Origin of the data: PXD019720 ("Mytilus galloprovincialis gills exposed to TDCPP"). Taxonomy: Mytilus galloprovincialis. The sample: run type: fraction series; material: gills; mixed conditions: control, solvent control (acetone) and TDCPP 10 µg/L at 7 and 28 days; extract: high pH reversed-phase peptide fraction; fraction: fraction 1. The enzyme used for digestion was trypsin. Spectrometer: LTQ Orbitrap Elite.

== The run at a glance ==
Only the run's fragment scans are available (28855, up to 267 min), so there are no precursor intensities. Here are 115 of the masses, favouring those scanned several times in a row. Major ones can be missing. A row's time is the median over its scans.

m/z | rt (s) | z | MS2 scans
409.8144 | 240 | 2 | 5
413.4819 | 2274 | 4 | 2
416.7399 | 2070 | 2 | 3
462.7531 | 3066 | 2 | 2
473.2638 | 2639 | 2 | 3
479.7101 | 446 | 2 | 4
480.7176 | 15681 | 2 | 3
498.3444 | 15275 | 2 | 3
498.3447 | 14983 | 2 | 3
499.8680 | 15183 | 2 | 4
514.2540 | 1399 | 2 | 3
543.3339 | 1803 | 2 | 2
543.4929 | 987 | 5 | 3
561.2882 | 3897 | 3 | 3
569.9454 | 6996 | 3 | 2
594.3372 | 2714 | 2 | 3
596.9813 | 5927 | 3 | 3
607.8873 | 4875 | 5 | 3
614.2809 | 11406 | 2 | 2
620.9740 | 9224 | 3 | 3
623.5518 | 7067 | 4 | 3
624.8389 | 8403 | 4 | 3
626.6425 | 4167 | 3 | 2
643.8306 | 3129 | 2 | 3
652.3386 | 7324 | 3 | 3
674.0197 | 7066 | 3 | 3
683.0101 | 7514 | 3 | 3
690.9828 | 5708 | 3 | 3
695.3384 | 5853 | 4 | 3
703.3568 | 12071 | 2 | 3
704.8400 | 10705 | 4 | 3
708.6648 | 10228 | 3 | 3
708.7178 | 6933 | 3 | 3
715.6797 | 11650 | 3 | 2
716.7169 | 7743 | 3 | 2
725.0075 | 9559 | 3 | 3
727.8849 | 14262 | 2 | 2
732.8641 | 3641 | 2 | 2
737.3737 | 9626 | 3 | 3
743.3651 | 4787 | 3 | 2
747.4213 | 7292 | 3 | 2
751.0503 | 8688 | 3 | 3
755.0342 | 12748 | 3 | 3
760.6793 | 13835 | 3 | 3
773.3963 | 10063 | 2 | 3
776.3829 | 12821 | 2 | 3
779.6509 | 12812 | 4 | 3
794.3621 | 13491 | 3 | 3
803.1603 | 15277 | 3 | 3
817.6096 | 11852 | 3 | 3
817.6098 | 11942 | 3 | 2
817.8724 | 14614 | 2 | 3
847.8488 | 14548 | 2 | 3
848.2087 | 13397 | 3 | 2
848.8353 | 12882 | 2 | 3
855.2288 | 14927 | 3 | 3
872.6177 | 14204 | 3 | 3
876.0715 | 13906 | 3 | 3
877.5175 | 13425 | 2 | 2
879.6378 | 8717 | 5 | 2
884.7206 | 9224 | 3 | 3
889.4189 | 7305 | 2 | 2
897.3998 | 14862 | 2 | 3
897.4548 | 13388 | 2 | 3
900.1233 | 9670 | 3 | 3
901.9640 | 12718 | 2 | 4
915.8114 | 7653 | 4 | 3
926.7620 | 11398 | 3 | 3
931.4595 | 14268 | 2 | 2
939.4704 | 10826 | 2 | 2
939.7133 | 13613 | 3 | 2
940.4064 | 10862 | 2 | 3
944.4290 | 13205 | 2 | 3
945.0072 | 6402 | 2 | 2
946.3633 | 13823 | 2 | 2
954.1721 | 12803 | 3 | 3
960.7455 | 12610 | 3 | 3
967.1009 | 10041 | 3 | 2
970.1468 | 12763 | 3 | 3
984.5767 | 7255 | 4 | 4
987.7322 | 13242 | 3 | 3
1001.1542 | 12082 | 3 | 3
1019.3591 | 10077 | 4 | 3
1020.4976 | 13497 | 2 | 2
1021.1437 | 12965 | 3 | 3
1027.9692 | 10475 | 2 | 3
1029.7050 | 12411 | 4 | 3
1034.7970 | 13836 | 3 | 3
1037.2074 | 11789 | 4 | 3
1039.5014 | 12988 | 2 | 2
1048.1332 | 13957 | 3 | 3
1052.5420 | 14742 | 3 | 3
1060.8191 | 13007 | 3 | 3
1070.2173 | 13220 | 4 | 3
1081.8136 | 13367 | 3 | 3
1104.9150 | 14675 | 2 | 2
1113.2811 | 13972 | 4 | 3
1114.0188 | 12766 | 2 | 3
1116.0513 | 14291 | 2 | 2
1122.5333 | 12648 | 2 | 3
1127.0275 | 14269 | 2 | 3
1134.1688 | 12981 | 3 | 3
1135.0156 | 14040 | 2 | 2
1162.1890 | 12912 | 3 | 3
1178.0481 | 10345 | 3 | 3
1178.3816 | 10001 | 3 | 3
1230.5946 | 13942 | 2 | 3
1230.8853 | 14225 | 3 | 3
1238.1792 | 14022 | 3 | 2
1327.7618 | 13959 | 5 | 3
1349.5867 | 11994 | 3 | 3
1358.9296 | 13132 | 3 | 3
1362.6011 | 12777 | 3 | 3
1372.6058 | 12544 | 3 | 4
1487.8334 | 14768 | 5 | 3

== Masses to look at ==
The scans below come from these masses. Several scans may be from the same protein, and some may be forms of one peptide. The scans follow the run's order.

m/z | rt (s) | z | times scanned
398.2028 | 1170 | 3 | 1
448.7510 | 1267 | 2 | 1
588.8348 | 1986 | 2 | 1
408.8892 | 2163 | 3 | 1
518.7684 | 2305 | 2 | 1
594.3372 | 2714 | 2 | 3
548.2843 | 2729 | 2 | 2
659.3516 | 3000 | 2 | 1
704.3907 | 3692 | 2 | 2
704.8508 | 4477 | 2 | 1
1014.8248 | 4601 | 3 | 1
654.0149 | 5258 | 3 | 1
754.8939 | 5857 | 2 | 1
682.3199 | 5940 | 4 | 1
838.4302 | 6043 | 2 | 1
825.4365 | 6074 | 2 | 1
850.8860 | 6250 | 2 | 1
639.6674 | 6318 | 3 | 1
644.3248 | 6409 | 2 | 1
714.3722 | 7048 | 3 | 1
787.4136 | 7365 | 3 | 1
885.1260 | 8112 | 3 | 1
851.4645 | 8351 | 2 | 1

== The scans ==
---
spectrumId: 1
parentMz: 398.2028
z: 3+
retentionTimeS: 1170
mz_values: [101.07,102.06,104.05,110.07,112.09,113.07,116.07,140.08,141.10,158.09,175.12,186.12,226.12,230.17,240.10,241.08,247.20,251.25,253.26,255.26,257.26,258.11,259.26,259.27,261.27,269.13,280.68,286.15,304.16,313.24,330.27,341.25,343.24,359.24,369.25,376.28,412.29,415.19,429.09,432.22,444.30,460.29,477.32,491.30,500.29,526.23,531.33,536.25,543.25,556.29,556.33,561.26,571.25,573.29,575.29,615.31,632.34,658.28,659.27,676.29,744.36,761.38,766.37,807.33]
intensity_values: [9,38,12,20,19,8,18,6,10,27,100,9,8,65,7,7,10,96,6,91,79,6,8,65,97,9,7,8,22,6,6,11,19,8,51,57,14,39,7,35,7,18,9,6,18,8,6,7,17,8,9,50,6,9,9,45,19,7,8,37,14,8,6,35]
Peaks accounted for:
175.12	y(1) +R
304.16	y(2) +E
432.22	y(3) +Q
561.26	y(4) +E
676.29	y(5) +D
807.33	y(6) +M
632.34	b(3) +[TMT6plex]-RMD
761.38	b(4) +E
158.09	y(1)-NH3
286.15	y(2)-H2O
415.19	y(3)-NH3
543.25	y(4)-H2O
658.28	y(5)-H2O
659.27	y(5)-NH3
500.29	b(2)-NH3
615.31	b(3)-NH3
744.36	b(4)-NH3
101.07	immonium Q
102.06	immonium E
104.05	immonium M
112.09	immonium R-NH3
230.17	tag ion
Best candidate: [TMT6plex]-RMDEQER (very high)

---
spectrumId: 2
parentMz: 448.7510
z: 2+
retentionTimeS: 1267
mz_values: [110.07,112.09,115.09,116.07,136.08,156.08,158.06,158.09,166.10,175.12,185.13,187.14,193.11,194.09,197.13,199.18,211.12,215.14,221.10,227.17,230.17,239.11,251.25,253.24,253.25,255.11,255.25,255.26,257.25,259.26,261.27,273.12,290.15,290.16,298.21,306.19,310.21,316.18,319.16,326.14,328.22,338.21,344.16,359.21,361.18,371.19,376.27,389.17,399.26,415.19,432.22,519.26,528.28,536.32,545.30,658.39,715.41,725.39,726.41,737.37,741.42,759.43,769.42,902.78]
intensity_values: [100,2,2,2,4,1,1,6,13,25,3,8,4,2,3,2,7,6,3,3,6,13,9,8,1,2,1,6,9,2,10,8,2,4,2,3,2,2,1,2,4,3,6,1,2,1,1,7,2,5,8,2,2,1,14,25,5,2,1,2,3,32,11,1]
Peaks accounted for:
175.12	y(1) +R
290.15	y(2) +D
361.18	y(3) +A
432.22	y(4) +A
545.30	y(5) +L
658.39	y(6) +I
759.43	y(7) +T
239.11	b(2) +HT
536.32	b(5) +ILA
158.09	y(1)-NH3
273.12	y(2)-NH3
344.16	y(3)-NH3
415.19	y(4)-NH3
528.28	y(5)-NH3
741.42	y(7)-H2O
221.10	b(2)-H2O
211.12	a(2)
185.13	internal LA
187.14	internal TI-CO
197.13	internal TI-H2O
199.18	internal IL-CO
215.14	internal TI
227.17	internal IL
298.21	internal ILA
310.21	internal TIL-H2O
328.22	internal TIL
371.19	internal LAAD
399.26	internal TILA
110.07	immonium H
112.09	immonium R-NH3
Best candidate: HTILAADR (very high)

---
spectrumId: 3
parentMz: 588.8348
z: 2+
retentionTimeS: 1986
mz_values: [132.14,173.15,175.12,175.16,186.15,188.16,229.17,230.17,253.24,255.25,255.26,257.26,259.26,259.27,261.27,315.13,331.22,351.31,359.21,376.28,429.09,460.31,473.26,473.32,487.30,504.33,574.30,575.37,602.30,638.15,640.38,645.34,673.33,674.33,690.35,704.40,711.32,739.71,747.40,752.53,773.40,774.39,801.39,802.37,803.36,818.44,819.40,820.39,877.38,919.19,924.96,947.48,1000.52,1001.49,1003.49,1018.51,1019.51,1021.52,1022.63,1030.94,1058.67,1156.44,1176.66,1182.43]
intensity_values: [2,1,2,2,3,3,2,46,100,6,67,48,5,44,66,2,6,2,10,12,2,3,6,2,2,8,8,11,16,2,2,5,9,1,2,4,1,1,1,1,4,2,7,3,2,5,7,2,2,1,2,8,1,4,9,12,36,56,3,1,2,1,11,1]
Peaks accounted for: -
Best candidate: none found

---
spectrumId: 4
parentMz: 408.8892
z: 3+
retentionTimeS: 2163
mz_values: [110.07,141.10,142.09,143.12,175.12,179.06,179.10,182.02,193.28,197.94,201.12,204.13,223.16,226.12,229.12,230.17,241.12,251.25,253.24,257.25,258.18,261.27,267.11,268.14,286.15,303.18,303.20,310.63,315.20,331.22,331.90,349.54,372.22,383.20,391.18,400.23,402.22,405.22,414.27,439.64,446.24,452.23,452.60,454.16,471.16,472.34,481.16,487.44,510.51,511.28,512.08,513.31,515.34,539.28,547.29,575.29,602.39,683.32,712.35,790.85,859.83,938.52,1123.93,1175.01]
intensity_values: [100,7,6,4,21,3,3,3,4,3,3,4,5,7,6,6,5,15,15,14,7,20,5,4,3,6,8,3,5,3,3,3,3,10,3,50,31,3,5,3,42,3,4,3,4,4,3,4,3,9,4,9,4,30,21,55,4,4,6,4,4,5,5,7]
Peaks accounted for:
175.12	y(1) +R
303.18	y(2) +Q
400.23	y(3) +P
513.31	y(4) +L
331.22	b(1) +[TMT6plex]-T
446.24	b(2) +D
575.29	b(3) +E
712.35	b(4) +H
286.15	y(2)-NH3
383.20	y(3)-NH3
547.29	a(3)
226.12	internal PQ
267.11	internal EH
110.07	immonium H
230.17	tag ion
Best candidate: [TMT6plex]-TDEHLPQR (very high)

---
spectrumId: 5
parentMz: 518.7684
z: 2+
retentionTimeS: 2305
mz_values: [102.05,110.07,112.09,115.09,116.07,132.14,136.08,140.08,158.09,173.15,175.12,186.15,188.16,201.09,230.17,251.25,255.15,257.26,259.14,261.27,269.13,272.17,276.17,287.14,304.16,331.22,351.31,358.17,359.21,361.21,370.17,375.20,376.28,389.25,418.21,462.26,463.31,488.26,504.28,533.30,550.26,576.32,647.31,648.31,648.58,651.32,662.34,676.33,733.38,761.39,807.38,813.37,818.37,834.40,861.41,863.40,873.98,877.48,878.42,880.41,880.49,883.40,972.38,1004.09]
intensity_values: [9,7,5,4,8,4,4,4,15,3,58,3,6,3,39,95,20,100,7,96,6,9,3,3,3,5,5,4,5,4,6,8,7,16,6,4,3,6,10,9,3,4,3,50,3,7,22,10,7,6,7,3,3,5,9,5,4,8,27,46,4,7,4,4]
Peaks accounted for:
175.12	y(1) +R
304.16	y(2) +E
375.20	y(3) +A
676.33	y(6) +TAE
361.21	b(1) +[TMT6plex]-M
462.26	b(2) +T
533.30	b(3) +A
662.34	b(4) +E
733.38	b(5) +A
158.09	y(1)-NH3
287.14	y(2)-NH3
358.17	y(3)-NH3
102.05	immonium E
112.09	immonium R-NH3
230.17	tag ion
Best candidate: [TMT6plex]-MTAEAER (very high)

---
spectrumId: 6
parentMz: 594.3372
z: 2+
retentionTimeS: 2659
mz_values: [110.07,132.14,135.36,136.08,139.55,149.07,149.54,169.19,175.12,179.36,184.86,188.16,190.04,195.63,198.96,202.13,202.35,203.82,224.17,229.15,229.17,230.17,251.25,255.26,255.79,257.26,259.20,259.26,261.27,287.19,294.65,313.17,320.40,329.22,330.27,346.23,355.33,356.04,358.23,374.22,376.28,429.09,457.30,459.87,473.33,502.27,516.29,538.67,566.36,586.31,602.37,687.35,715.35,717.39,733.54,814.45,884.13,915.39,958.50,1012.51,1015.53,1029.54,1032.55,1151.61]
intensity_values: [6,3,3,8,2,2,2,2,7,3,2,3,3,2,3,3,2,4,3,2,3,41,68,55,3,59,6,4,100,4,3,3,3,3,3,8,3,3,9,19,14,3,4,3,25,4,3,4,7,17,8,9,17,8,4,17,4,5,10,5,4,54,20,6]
Peaks accounted for:
376.28	y(1) +K[TMT6plex]
473.33	y(2) +P
602.37	y(3) +E
717.39	y(4) +D
814.45	y(5) +P
287.19	b(1) +[TMT6plex]-G
374.22	b(2) +S
586.31	b(4) +PD
715.35	b(5) +E
259.20	a(1)
346.23	a(2)
687.35	a(5)
230.17	tag ion
Best candidate: [TMT6plex]-GSPDEPK[TMT6plex] (very high)

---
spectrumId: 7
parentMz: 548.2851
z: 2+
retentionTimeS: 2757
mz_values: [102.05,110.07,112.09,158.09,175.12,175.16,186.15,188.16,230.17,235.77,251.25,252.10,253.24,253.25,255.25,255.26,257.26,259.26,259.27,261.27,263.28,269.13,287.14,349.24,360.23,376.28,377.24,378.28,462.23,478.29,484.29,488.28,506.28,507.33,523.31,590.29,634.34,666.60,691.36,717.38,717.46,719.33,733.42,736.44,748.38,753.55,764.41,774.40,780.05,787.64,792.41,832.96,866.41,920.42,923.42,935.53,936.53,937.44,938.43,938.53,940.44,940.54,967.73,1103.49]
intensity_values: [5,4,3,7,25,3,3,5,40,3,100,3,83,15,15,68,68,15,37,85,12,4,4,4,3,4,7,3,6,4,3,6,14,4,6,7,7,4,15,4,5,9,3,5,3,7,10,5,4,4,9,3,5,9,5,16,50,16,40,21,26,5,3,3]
Peaks accounted for:
175.12	y(1) +R
462.23	y(4) +GTE
590.29	y(5) +Q
719.33	y(6) +E
377.24	b(1) +[TMT6plex]-F
506.28	b(2) +E
634.34	b(3) +Q
691.36	b(4) +G
792.41	b(5) +T
158.09	y(1)-NH3
287.14	y(2)-NH3
488.28	b(2)-H2O
774.40	b(5)-H2O
349.24	a(1)
478.29	a(2)
764.41	a(5)
102.05	immonium E
112.09	immonium R-NH3
230.17	tag ion
Best candidate: [TMT6plex]-FEQGTER (high)

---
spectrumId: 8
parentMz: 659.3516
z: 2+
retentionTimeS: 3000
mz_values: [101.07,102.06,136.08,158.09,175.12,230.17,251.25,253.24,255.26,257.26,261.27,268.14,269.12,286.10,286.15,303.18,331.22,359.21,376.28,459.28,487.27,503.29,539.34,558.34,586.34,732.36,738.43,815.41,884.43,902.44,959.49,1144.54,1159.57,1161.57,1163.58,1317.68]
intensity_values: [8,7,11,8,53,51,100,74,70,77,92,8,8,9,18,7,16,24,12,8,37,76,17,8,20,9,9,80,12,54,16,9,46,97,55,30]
Peaks accounted for:
175.12	y(1) +R
303.18	y(2) +Q
503.29	y(4) +SI
732.36	y(6) +ND
959.49	y(8) +QV
359.21	b(1) +[TMT6plex]-E
487.27	b(2) +Q
586.34	b(3) +V
815.41	b(5) +ND
902.44	b(6) +S
158.09	y(1)-NH3
286.15	y(2)-NH3
884.43	b(6)-H2O
331.22	a(1)
459.28	a(2)
558.34	a(3)
101.07	immonium Q
102.06	immonium E
230.17	tag ion
Best candidate: [TMT6plex]-EQVNDSIQR (very high)

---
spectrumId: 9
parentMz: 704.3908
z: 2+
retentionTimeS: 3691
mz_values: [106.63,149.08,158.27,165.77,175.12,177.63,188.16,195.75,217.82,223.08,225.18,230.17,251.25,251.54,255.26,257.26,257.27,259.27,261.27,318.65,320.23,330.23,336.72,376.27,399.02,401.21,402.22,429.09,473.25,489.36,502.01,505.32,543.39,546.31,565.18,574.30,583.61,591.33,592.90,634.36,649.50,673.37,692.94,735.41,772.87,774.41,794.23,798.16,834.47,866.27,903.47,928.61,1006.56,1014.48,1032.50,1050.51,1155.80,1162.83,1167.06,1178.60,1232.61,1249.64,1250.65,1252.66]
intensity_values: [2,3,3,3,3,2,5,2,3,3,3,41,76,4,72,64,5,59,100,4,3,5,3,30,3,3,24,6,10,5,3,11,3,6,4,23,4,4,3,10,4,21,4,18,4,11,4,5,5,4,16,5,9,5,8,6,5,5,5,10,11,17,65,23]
Peaks accounted for:
376.27	y(1) +K[TMT6plex]
505.32	y(2) +E
634.36	y(3) +E
735.41	y(4) +T
834.47	y(5) +V
1006.56	y(7) +AT
402.22	b(2) +[TMT6plex]-GD
473.25	b(3) +A
574.30	b(4) +T
673.37	b(5) +V
774.41	b(6) +T
903.47	b(7) +E
1032.50	b(8) +E
546.31	a(4)
230.17	tag ion
Best candidate: [TMT6plex]-GDATVTEEK[TMT6plex] (very high)

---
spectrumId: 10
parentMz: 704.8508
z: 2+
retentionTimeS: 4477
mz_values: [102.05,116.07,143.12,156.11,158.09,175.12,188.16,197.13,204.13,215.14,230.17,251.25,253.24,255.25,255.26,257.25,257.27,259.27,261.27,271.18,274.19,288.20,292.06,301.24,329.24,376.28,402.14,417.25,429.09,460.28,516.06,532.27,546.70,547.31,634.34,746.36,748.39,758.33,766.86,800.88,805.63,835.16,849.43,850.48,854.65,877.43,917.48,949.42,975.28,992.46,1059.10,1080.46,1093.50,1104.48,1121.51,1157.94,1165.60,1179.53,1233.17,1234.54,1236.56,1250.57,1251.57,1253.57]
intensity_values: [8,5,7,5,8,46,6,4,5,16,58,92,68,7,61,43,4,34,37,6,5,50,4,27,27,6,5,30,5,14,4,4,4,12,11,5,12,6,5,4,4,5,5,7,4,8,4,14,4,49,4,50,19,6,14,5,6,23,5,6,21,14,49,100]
Peaks accounted for:
175.12	y(1) +R
288.20	y(2) +I
417.25	y(3) +E
532.27	y(4) +D
949.42	y(8)
1080.46	y(9) +M
329.24	b(1) +[TMT6plex]-V
460.28	b(2) +M
547.31	b(3) +S
634.34	b(4) +S
748.39	b(5) +N
877.43	b(6) +E
992.46	b(7) +D
1121.51	b(8) +E
158.09	y(1)-NH3
271.18	y(2)-NH3
758.33	y(6)-NH3
1104.48	b(8)-NH3
301.24	a(1)
1093.50	a(8)
102.05	immonium E
230.17	tag ion
Best candidate: [TMT6plex]-VMSSNEDEIR (very high)

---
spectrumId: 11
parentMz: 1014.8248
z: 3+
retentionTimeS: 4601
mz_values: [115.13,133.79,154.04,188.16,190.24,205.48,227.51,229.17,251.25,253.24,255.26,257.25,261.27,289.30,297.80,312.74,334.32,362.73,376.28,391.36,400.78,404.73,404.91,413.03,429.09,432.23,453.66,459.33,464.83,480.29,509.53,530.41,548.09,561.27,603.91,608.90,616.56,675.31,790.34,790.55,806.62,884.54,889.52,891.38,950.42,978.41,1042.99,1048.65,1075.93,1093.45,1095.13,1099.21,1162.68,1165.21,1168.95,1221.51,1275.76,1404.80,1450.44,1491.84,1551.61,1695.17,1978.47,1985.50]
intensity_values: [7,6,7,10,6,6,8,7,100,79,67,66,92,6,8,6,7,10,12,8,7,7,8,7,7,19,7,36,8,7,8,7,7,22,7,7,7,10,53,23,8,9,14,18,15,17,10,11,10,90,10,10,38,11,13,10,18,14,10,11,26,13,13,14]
Peaks accounted for:
376.28	y(1) +K[TMT6plex]
790.55	y(3) +GK[TMT6plex]
1162.68	y(6) +DEQ
1275.76	y(7) +I
1404.80	y(8) +E
1491.84	y(9) +S
432.23	b(2) +[TMT6plex]-SD
561.27	b(3) +E
675.31	b(4) +N
790.34	b(5) +D
891.38	b(6) +T
978.41	b(7) +S
1093.45	b(8) +D
1221.51	b(9) +Q
1551.61	b(13)
950.42	a(7)
Best candidate: [TMT6plex]-SDENDTSDQSGADSEIDEQGK[TMT6plex]K[TMT6plex] (very high)

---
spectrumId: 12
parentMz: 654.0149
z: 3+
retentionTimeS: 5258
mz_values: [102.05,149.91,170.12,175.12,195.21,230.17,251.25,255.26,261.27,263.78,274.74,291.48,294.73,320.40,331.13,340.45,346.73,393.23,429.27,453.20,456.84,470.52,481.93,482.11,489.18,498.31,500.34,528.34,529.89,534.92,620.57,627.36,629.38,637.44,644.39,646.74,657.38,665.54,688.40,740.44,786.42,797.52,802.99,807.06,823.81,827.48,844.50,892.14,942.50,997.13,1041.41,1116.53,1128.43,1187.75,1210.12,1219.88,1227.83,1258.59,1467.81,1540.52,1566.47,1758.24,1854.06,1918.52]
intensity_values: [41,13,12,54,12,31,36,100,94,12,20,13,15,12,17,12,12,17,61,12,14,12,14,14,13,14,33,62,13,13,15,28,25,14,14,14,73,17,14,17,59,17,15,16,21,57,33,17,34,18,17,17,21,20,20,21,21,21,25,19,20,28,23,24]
Peaks accounted for:
175.12	y(1) +R
644.39	y(5)
844.50	y(7) +SI
429.27	b(2) +[TMT6plex]-AQ
528.34	b(3) +V
657.38	b(4) +E
786.42	b(5) +E
1116.53	b(8) +SQD
498.31	y(4)-NH3
627.36	y(5)-NH3
740.44	y(6)-NH3
827.48	y(7)-NH3
942.50	y(8)-NH3
500.34	a(3)
629.38	a(4)
331.13	internal SQD
102.05	immonium E
230.17	tag ion
Best candidate: [TMT6plex]-AQVEESQDSIEALRR (very high)

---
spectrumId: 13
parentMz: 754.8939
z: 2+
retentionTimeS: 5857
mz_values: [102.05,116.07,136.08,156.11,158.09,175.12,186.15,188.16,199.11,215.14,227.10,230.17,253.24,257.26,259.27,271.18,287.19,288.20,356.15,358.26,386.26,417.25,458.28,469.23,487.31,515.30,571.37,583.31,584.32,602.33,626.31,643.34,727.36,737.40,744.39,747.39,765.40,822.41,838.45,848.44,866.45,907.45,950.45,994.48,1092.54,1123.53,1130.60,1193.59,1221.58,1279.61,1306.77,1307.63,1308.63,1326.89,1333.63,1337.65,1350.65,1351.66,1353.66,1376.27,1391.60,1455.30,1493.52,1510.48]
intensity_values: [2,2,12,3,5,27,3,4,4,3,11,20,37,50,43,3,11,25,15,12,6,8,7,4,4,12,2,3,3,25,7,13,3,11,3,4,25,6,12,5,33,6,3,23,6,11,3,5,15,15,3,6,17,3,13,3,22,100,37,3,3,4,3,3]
Peaks accounted for:
175.12	y(1) +R
288.20	y(2) +I
417.25	y(3) +E
643.34	y(5) +PE
744.39	y(6) +T
907.45	y(7) +Y
994.48	y(8) +S
1123.53	y(9) +E
287.19	b(1) +[TMT6plex]-G
386.26	b(2) +V
515.30	b(3) +E
602.33	b(4) +S
765.40	b(5) +Y
866.45	b(6) +T
1092.54	b(8) +PE
1221.58	b(9) +E
158.09	y(1)-NH3
271.18	y(2)-NH3
626.31	y(5)-NH3
727.36	y(6)-NH3
584.32	b(4)-H2O
747.39	b(5)-H2O
848.44	b(6)-H2O
358.26	a(2)
487.31	a(3)
737.40	a(5)
838.45	a(6)
1193.59	a(9)
356.15	internal PEE
469.23	internal PEEI
102.05	immonium E
136.08	immonium Y
230.17	tag ion
Best candidate: [TMT6plex]-GVESYTPEEIR (very high)

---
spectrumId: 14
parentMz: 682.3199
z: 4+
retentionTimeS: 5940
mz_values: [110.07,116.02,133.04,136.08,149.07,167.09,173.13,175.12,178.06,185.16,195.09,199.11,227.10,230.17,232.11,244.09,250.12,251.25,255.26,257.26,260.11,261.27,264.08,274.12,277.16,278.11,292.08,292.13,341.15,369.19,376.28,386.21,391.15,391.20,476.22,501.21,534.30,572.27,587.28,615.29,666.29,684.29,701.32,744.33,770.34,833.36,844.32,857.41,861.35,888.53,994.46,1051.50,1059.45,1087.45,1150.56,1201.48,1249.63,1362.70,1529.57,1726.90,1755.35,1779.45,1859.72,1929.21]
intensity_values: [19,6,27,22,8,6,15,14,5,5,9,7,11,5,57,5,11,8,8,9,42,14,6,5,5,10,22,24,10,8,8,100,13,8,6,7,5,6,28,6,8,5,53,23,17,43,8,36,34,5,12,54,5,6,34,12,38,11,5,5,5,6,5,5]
Peaks accounted for:
175.12	y(1) +R
386.21	y(3) +PN
615.29	y(5) +ND
744.33	y(6) +E
857.41	y(7) +I
994.46	y(8) +H
1051.50	y(9) +G
1150.56	y(10) +V
1249.63	y(11) +V
1362.70	y(12) +I
587.28	b(5)
701.32	b(6) +N
861.35	b(7) +C[Carbamidomethyl]
1087.45	b(9) +PE
1201.48	b(10) +N
369.19	y(3)-NH3
684.29	b(6)-NH3
844.32	b(7)-NH3
173.13	a(2)
833.36	a(7)
1059.45	a(9)
167.09	internal GH-CO
195.09	internal GH
199.11	internal PE-CO
227.10	internal PE
244.09	internal EN
250.12	internal NY-CO
277.16	internal YI
278.11	internal NY
341.15	internal PEN
391.20	internal NYI
501.21	internal RDDN
110.07	immonium H
133.04	immonium C(cam)
136.08	immonium Y
Best candidate: SIRDDNC[Carbamidomethyl]PENYIVVGHIENDPNR (very high)

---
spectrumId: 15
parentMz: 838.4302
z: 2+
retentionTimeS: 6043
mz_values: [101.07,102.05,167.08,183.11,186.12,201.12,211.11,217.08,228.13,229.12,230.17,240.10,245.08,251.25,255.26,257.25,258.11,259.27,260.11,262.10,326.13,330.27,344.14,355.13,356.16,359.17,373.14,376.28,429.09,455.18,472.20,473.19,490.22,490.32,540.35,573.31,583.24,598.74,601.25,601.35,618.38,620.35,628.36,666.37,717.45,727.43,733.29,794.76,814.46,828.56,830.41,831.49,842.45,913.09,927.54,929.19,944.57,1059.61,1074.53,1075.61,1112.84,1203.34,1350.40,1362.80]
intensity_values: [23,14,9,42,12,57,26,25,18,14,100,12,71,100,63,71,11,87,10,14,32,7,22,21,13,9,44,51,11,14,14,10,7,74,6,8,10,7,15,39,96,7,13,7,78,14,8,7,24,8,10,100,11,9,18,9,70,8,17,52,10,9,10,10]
Peaks accounted for:
376.28	y(1) +K[TMT6plex]
490.32	y(2) +N
618.38	y(3) +Q
717.45	y(4) +V
831.49	y(5) +N
944.57	y(6) +L
1075.61	y(7) +M
229.12	b(2) +EV
344.14	b(3) +D
473.19	b(4) +E
601.25	b(5) +Q
601.35	y(3)-NH3
814.46	y(5)-NH3
927.54	y(6)-NH3
211.11	b(2)-H2O
326.13	b(3)-H2O
455.18	b(4)-H2O
583.24	b(5)-H2O
102.05	a(1)
201.12	a(2)
217.08	internal DE-CO
228.13	internal LN
240.10	internal EQ-H2O
245.08	internal DE
258.11	internal EQ
260.11	internal QM
355.13	internal DEQ-H2O
359.17	internal MLN
373.14	internal DEQ
472.20	internal VDEQ
101.07	immonium Q
230.17	tag ion
Best candidate: EVDEQMLNVQNK[TMT6plex] (very high)

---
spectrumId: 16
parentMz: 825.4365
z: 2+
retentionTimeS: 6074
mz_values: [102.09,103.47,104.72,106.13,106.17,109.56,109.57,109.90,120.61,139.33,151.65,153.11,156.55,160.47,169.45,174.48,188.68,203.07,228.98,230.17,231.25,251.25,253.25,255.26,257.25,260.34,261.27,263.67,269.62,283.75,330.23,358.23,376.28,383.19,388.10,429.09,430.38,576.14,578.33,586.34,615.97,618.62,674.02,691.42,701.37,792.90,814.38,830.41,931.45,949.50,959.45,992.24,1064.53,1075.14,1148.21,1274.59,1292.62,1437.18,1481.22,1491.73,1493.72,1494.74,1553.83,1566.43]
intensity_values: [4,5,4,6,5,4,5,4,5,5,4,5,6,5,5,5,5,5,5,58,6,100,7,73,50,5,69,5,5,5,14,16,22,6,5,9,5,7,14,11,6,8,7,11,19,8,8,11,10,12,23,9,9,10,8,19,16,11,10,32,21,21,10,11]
Peaks accounted for:
376.28	y(1) +K[TMT6plex]
578.33	y(3) +SD
691.42	y(4) +L
949.50	y(6) +EE
1064.53	y(7) +D
358.23	b(1) +[TMT6plex]-Q
586.34	b(3) +LD
701.37	b(4) +D
830.41	b(5) +E
959.45	b(6) +E
1274.59	b(9) +LSD
330.23	a(1)
931.45	a(6)
230.17	tag ion
Best candidate: [TMT6plex]-QLDDEELSDK[TMT6plex] (very high)

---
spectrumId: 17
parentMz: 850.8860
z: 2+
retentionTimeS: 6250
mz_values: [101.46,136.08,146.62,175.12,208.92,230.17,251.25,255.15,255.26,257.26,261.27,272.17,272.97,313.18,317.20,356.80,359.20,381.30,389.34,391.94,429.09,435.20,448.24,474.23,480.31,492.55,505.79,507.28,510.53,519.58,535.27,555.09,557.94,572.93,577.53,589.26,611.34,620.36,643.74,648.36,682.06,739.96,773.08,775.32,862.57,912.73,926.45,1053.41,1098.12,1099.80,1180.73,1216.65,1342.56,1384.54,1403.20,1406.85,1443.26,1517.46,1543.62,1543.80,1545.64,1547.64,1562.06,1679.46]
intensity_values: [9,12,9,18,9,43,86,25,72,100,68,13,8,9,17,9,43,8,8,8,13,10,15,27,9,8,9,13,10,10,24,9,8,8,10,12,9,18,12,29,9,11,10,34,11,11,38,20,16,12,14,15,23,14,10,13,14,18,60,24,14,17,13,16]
Peaks accounted for:
175.12	y(1) +R
272.17	y(2) +P
359.20	y(3) +S
474.23	y(4) +D
589.26	y(5) +D
775.32	y(7) +AD
1053.41	y(9) +YD
317.20	b(1) +[TMT6plex]-S
448.24	b(2) +M
535.27	b(3) +S
648.36	b(4) +L
926.45	b(6) +YD
1342.56	b(10)
255.15	y(2)-NH3
507.28	a(3)
620.36	a(4)
136.08	immonium Y
230.17	tag ion
Best candidate: [TMT6plex]-SMSLYDADDDSPR (very high)

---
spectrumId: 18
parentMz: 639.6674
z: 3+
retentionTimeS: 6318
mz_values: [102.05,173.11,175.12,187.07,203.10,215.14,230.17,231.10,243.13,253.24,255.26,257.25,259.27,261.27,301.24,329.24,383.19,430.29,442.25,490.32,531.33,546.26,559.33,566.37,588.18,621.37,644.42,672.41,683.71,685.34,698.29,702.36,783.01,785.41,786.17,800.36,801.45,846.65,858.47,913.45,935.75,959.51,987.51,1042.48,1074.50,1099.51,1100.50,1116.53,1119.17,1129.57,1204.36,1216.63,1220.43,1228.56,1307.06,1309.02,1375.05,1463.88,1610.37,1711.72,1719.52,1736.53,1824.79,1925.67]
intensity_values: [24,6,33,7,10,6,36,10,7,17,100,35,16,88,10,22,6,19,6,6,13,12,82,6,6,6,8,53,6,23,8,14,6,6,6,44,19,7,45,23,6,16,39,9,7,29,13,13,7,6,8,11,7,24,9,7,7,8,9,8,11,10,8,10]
Peaks accounted for:
175.12	y(1) +R
702.36	y(5)
1116.53	y(9)
329.24	b(1) +[TMT6plex]-V
430.29	b(2) +T
559.33	b(3) +E
672.41	b(4) +L
801.45	b(5) +E
858.47	b(6) +G
987.51	b(7) +E
442.25	y(3)-NH3
685.34	y(5)-NH3
800.36	y(6)-NH3
913.45	y(7)-NH3
1042.48	y(8)-NH3
1099.51	y(9)-NH3
1228.56	y(10)-NH3
301.24	a(1)
531.33	a(3)
187.07	internal EG
203.10	internal TE-CO
215.14	internal EL-CO
231.10	internal TE
243.13	internal EL
102.05	immonium E
230.17	tag ion
Best candidate: [TMT6plex]-VTELEGELDNEQRR (very high)

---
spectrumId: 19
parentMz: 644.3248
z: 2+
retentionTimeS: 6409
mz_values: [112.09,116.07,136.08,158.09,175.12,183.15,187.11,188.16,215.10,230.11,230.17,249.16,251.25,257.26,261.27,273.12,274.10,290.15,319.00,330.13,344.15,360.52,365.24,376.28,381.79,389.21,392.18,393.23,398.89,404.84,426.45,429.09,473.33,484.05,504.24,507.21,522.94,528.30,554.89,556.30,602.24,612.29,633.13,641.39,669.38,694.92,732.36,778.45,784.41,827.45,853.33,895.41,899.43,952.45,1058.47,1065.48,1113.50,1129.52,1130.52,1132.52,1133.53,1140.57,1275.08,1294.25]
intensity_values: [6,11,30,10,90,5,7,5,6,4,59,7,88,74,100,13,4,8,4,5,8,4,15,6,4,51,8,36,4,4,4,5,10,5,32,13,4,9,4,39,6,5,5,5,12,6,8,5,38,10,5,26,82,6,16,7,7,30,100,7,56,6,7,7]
Peaks accounted for:
175.12	y(1) +R
290.15	y(2) +D
389.21	y(3) +V
504.24	y(4) +D
732.36	y(6) +LD
895.41	y(7) +Y
393.23	b(1) +[TMT6plex]-Y
556.30	b(2) +Y
669.38	b(3) +L
784.41	b(4) +D
899.43	b(5) +D
158.09	y(1)-NH3
273.12	y(2)-NH3
602.24	y(5)-NH3
365.24	a(1)
528.30	a(2)
641.39	a(3)
187.11	internal DV-CO
215.10	internal DV
330.13	internal DDV
344.15	internal LDD
392.18	internal YLD
507.21	internal YLDD
112.09	immonium R-NH3
136.08	immonium Y
230.17	tag ion
Best candidate: [TMT6plex]-YYLDDVDR (very high)

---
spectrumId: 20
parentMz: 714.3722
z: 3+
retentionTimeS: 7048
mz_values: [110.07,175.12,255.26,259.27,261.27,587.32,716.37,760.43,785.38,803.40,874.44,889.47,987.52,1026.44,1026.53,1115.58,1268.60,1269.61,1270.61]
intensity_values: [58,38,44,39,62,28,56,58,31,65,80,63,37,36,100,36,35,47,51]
Peaks accounted for:
175.12	y(1) +R
760.43	y(7)
889.47	y(8) +E
1026.53	y(9) +H
587.32	b(3) +[TMT6plex]-DLE
716.37	b(4) +E
803.40	b(5) +S
874.44	b(6) +A
987.52	b(7) +L
1115.58	b(8) +Q
785.38	b(5)-H2O
110.07	immonium H
Best candidate: [TMT6plex]-DLEESALQHEAQVSSLR (very high)

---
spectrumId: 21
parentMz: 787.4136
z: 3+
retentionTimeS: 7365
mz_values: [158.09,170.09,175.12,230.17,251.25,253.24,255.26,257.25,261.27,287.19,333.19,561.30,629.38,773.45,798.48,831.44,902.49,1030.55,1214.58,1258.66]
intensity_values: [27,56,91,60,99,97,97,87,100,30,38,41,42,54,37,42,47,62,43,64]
Peaks accounted for:
175.12	y(1) +R
333.19	y(3) +SA
561.30	y(5) +VE
773.45	y(7) +LV
902.49	y(8) +E
1030.55	y(9) +Q
1258.66	y(11) +EV
287.19	b(1) +[TMT6plex]-G
629.38	b(5)
831.44	b(7) +SD
158.09	y(1)-NH3
1214.58	b(10)-NH3
230.17	tag ion
Best candidate: [TMT6plex]-GVAATSDDREVQELVVESAR (very high)

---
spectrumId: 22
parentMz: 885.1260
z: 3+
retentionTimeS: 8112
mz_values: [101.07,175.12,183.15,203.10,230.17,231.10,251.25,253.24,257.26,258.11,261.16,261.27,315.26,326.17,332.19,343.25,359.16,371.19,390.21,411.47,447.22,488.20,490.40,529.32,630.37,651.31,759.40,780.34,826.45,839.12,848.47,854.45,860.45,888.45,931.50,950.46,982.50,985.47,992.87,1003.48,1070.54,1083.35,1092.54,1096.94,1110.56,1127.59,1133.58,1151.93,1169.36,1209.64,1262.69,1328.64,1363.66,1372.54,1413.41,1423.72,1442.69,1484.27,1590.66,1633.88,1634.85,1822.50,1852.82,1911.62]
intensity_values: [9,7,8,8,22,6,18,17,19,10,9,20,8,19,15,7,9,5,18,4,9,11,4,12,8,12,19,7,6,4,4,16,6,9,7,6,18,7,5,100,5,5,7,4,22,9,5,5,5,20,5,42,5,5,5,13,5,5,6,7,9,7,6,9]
Peaks accounted for:
175.12	y(1) +R
390.21	y(3) +QS
1127.59	y(10)
343.25	b(1) +[TMT6plex]-L
529.32	b(3) +GE
630.37	b(4) +T
759.40	b(5) +E
888.45	b(6) +E
1003.48	b(7) +D
1328.64	b(10) +PID
854.45	y(7)-NH3
982.50	y(9)-NH3
1110.56	y(10)-NH3
1209.64	y(11)-NH3
1423.72	y(13)-NH3
985.47	b(7)-H2O
315.26	a(1)
860.45	a(6)
203.10	internal ET-CO
231.10	internal ET
326.17	internal DPI
101.07	immonium Q
230.17	tag ion
Best candidate: [TMT6plex]-LGETEEDPIDVVQGAPIRDQSR (high)

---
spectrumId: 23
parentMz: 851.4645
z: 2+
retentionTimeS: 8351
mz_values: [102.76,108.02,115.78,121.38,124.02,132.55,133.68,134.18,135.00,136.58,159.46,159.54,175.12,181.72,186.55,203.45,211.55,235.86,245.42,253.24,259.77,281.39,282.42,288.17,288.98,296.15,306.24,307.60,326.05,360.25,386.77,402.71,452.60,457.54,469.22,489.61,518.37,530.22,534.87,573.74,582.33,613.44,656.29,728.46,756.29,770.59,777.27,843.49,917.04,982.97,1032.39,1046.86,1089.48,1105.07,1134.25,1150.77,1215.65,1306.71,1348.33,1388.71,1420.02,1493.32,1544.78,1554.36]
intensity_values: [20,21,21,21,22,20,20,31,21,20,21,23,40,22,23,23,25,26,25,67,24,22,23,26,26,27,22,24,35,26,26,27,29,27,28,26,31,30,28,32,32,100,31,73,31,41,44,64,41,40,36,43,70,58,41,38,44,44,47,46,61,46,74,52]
Peaks accounted for:
175.12	y(1) +R
613.44	y(5)
728.46	y(6) +D
843.49	y(7) +N[Deamidated]
1215.65	y(11)
1089.48	b(8)
Best candidate: [TMT6plex]-EQGVTDN[Deamidated]DVLLLR (moderate)

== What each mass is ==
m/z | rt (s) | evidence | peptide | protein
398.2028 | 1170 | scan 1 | [TMT6plex]-RMDEQER | VWFA domain-containing protein (A0A8B6FVB6)
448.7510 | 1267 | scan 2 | HTILAADR | VWFA domain-containing protein (A0A8B6FVB6)
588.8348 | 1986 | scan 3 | unlabelled | -
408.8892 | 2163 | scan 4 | [TMT6plex]-TDEHLPQR | CCHC-type domain-containing protein (A0A8B6CJR7)
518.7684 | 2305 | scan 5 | [TMT6plex]-MTAEAER | Uncharacterized protein (A0A8B6DI09)
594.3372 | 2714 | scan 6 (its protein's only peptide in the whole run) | [TMT6plex]-GSPDEPK[TMT6plex] | Thioredoxin domain-containing protein (A0A8B6DZP1) (rests on one peptide)
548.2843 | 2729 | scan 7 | [TMT6plex]-FEQGTER | dolichyl-diphosphooligosaccharide--protein glycotransferase (A0A8B6GD52)
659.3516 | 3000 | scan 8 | [TMT6plex]-EQVNDSIQR | Programmed cell death 6-interacting protein (A0A8B6D9E3)
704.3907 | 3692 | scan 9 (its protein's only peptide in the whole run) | [TMT6plex]-GDATVTEEK[TMT6plex] | UBX domain-containing protein 6 (A0A8B6DL26) (rests on one peptide)
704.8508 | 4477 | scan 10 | [TMT6plex]-VMSSNEDEIR | Uncharacterized protein (A0A8B6DI09)
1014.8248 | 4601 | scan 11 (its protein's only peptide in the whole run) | [TMT6plex]-SDENDTSDQSGADSEIDEQGK[TMT6plex]K[TMT6plex] | LIM domain-binding protein 3 (A0A8B6DNG4) (rests on one peptide)
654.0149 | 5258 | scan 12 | [TMT6plex]-AQVEESQDSIEALRR | Myosin heavy chain 6/7 (A0A8B6H9X2)
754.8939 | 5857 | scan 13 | [TMT6plex]-GVESYTPEEIR | Uncharacterized protein (A0A8B6HMV5)
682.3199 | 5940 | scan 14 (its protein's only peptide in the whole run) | SIRDDNC[Carbamidomethyl]PENYIVVGHIENDPNR | Coactosin-like protein (A0A8B6FSW2) (rests on one peptide)
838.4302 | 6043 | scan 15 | EVDEQMLNVQNK[TMT6plex] | Tubulin beta chain (A0A8B6FTF9)
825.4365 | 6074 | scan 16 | [TMT6plex]-QLDDEELSDK[TMT6plex] | Programmed cell death 6-interacting protein (A0A8B6D9E3)
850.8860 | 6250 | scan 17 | [TMT6plex]-SMSLYDADDDSPR | Uncharacterized protein (A0A8B6HMV5)
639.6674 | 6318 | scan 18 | [TMT6plex]-VTELEGELDNEQRR | Myosin heavy chain 6/7 (A0A8B6H9X2)
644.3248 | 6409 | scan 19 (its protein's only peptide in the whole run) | [TMT6plex]-YYLDDVDR | Guanine nucleotide-binding protein subunit alpha (A0A8B6GHF9) (rests on one peptide)
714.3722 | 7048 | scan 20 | [TMT6plex]-DLEESALQHEAQVSSLR | Myosin heavy chain 6/7 (A0A8B6H9X2)
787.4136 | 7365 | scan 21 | [TMT6plex]-GVAATSDDREVQELVVESAR | Talin (A0A8B6F0P5)
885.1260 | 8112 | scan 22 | [TMT6plex]-LGETEEDPIDVVQGAPIRDQSR | UBX domain-containing protein 1 (A0A8B6GPT2)
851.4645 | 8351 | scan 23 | [TMT6plex]-EQGVTDN[Deamidated]DVLLLR (uncertain) | Talin (A0A8B6F0P5), if the peptide is right

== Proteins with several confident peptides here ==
- Scans 1 and 2: 2 peptides of VWFA domain-containing protein (MGAL_10B079265, A0A8B6FVB6). These scans cover residues 373-380 and 622-628 of its 1072 residues.
- Scans 5 and 10: 2 peptides of Uncharacterized protein (MGAL_10B076897, A0A8B6DI09). These scans cover residues 153-159 and 318-327 of its 556 residues.
- Scans 8 and 16: 2 peptides of Programmed cell death 6-interacting protein (MGAL_10B068196, A0A8B6D9E3). These scans cover residues 460-469 and 616-624 of its 883 residues.
- Scans 12, 18 and 20: 3 peptides of Myosin heavy chain 6/7 (MGAL_10B042719, A0A8B6H9X2). These scans cover residues 2767-2783, 3076-3090 and 3409-3422 of its 3531 residues.
- Scans 13 and 17: 2 peptides of Uncharacterized protein (MGAL_10B041226, A0A8B6HMV5). These scans cover residues 67-77 and 122-134 of its 318 residues.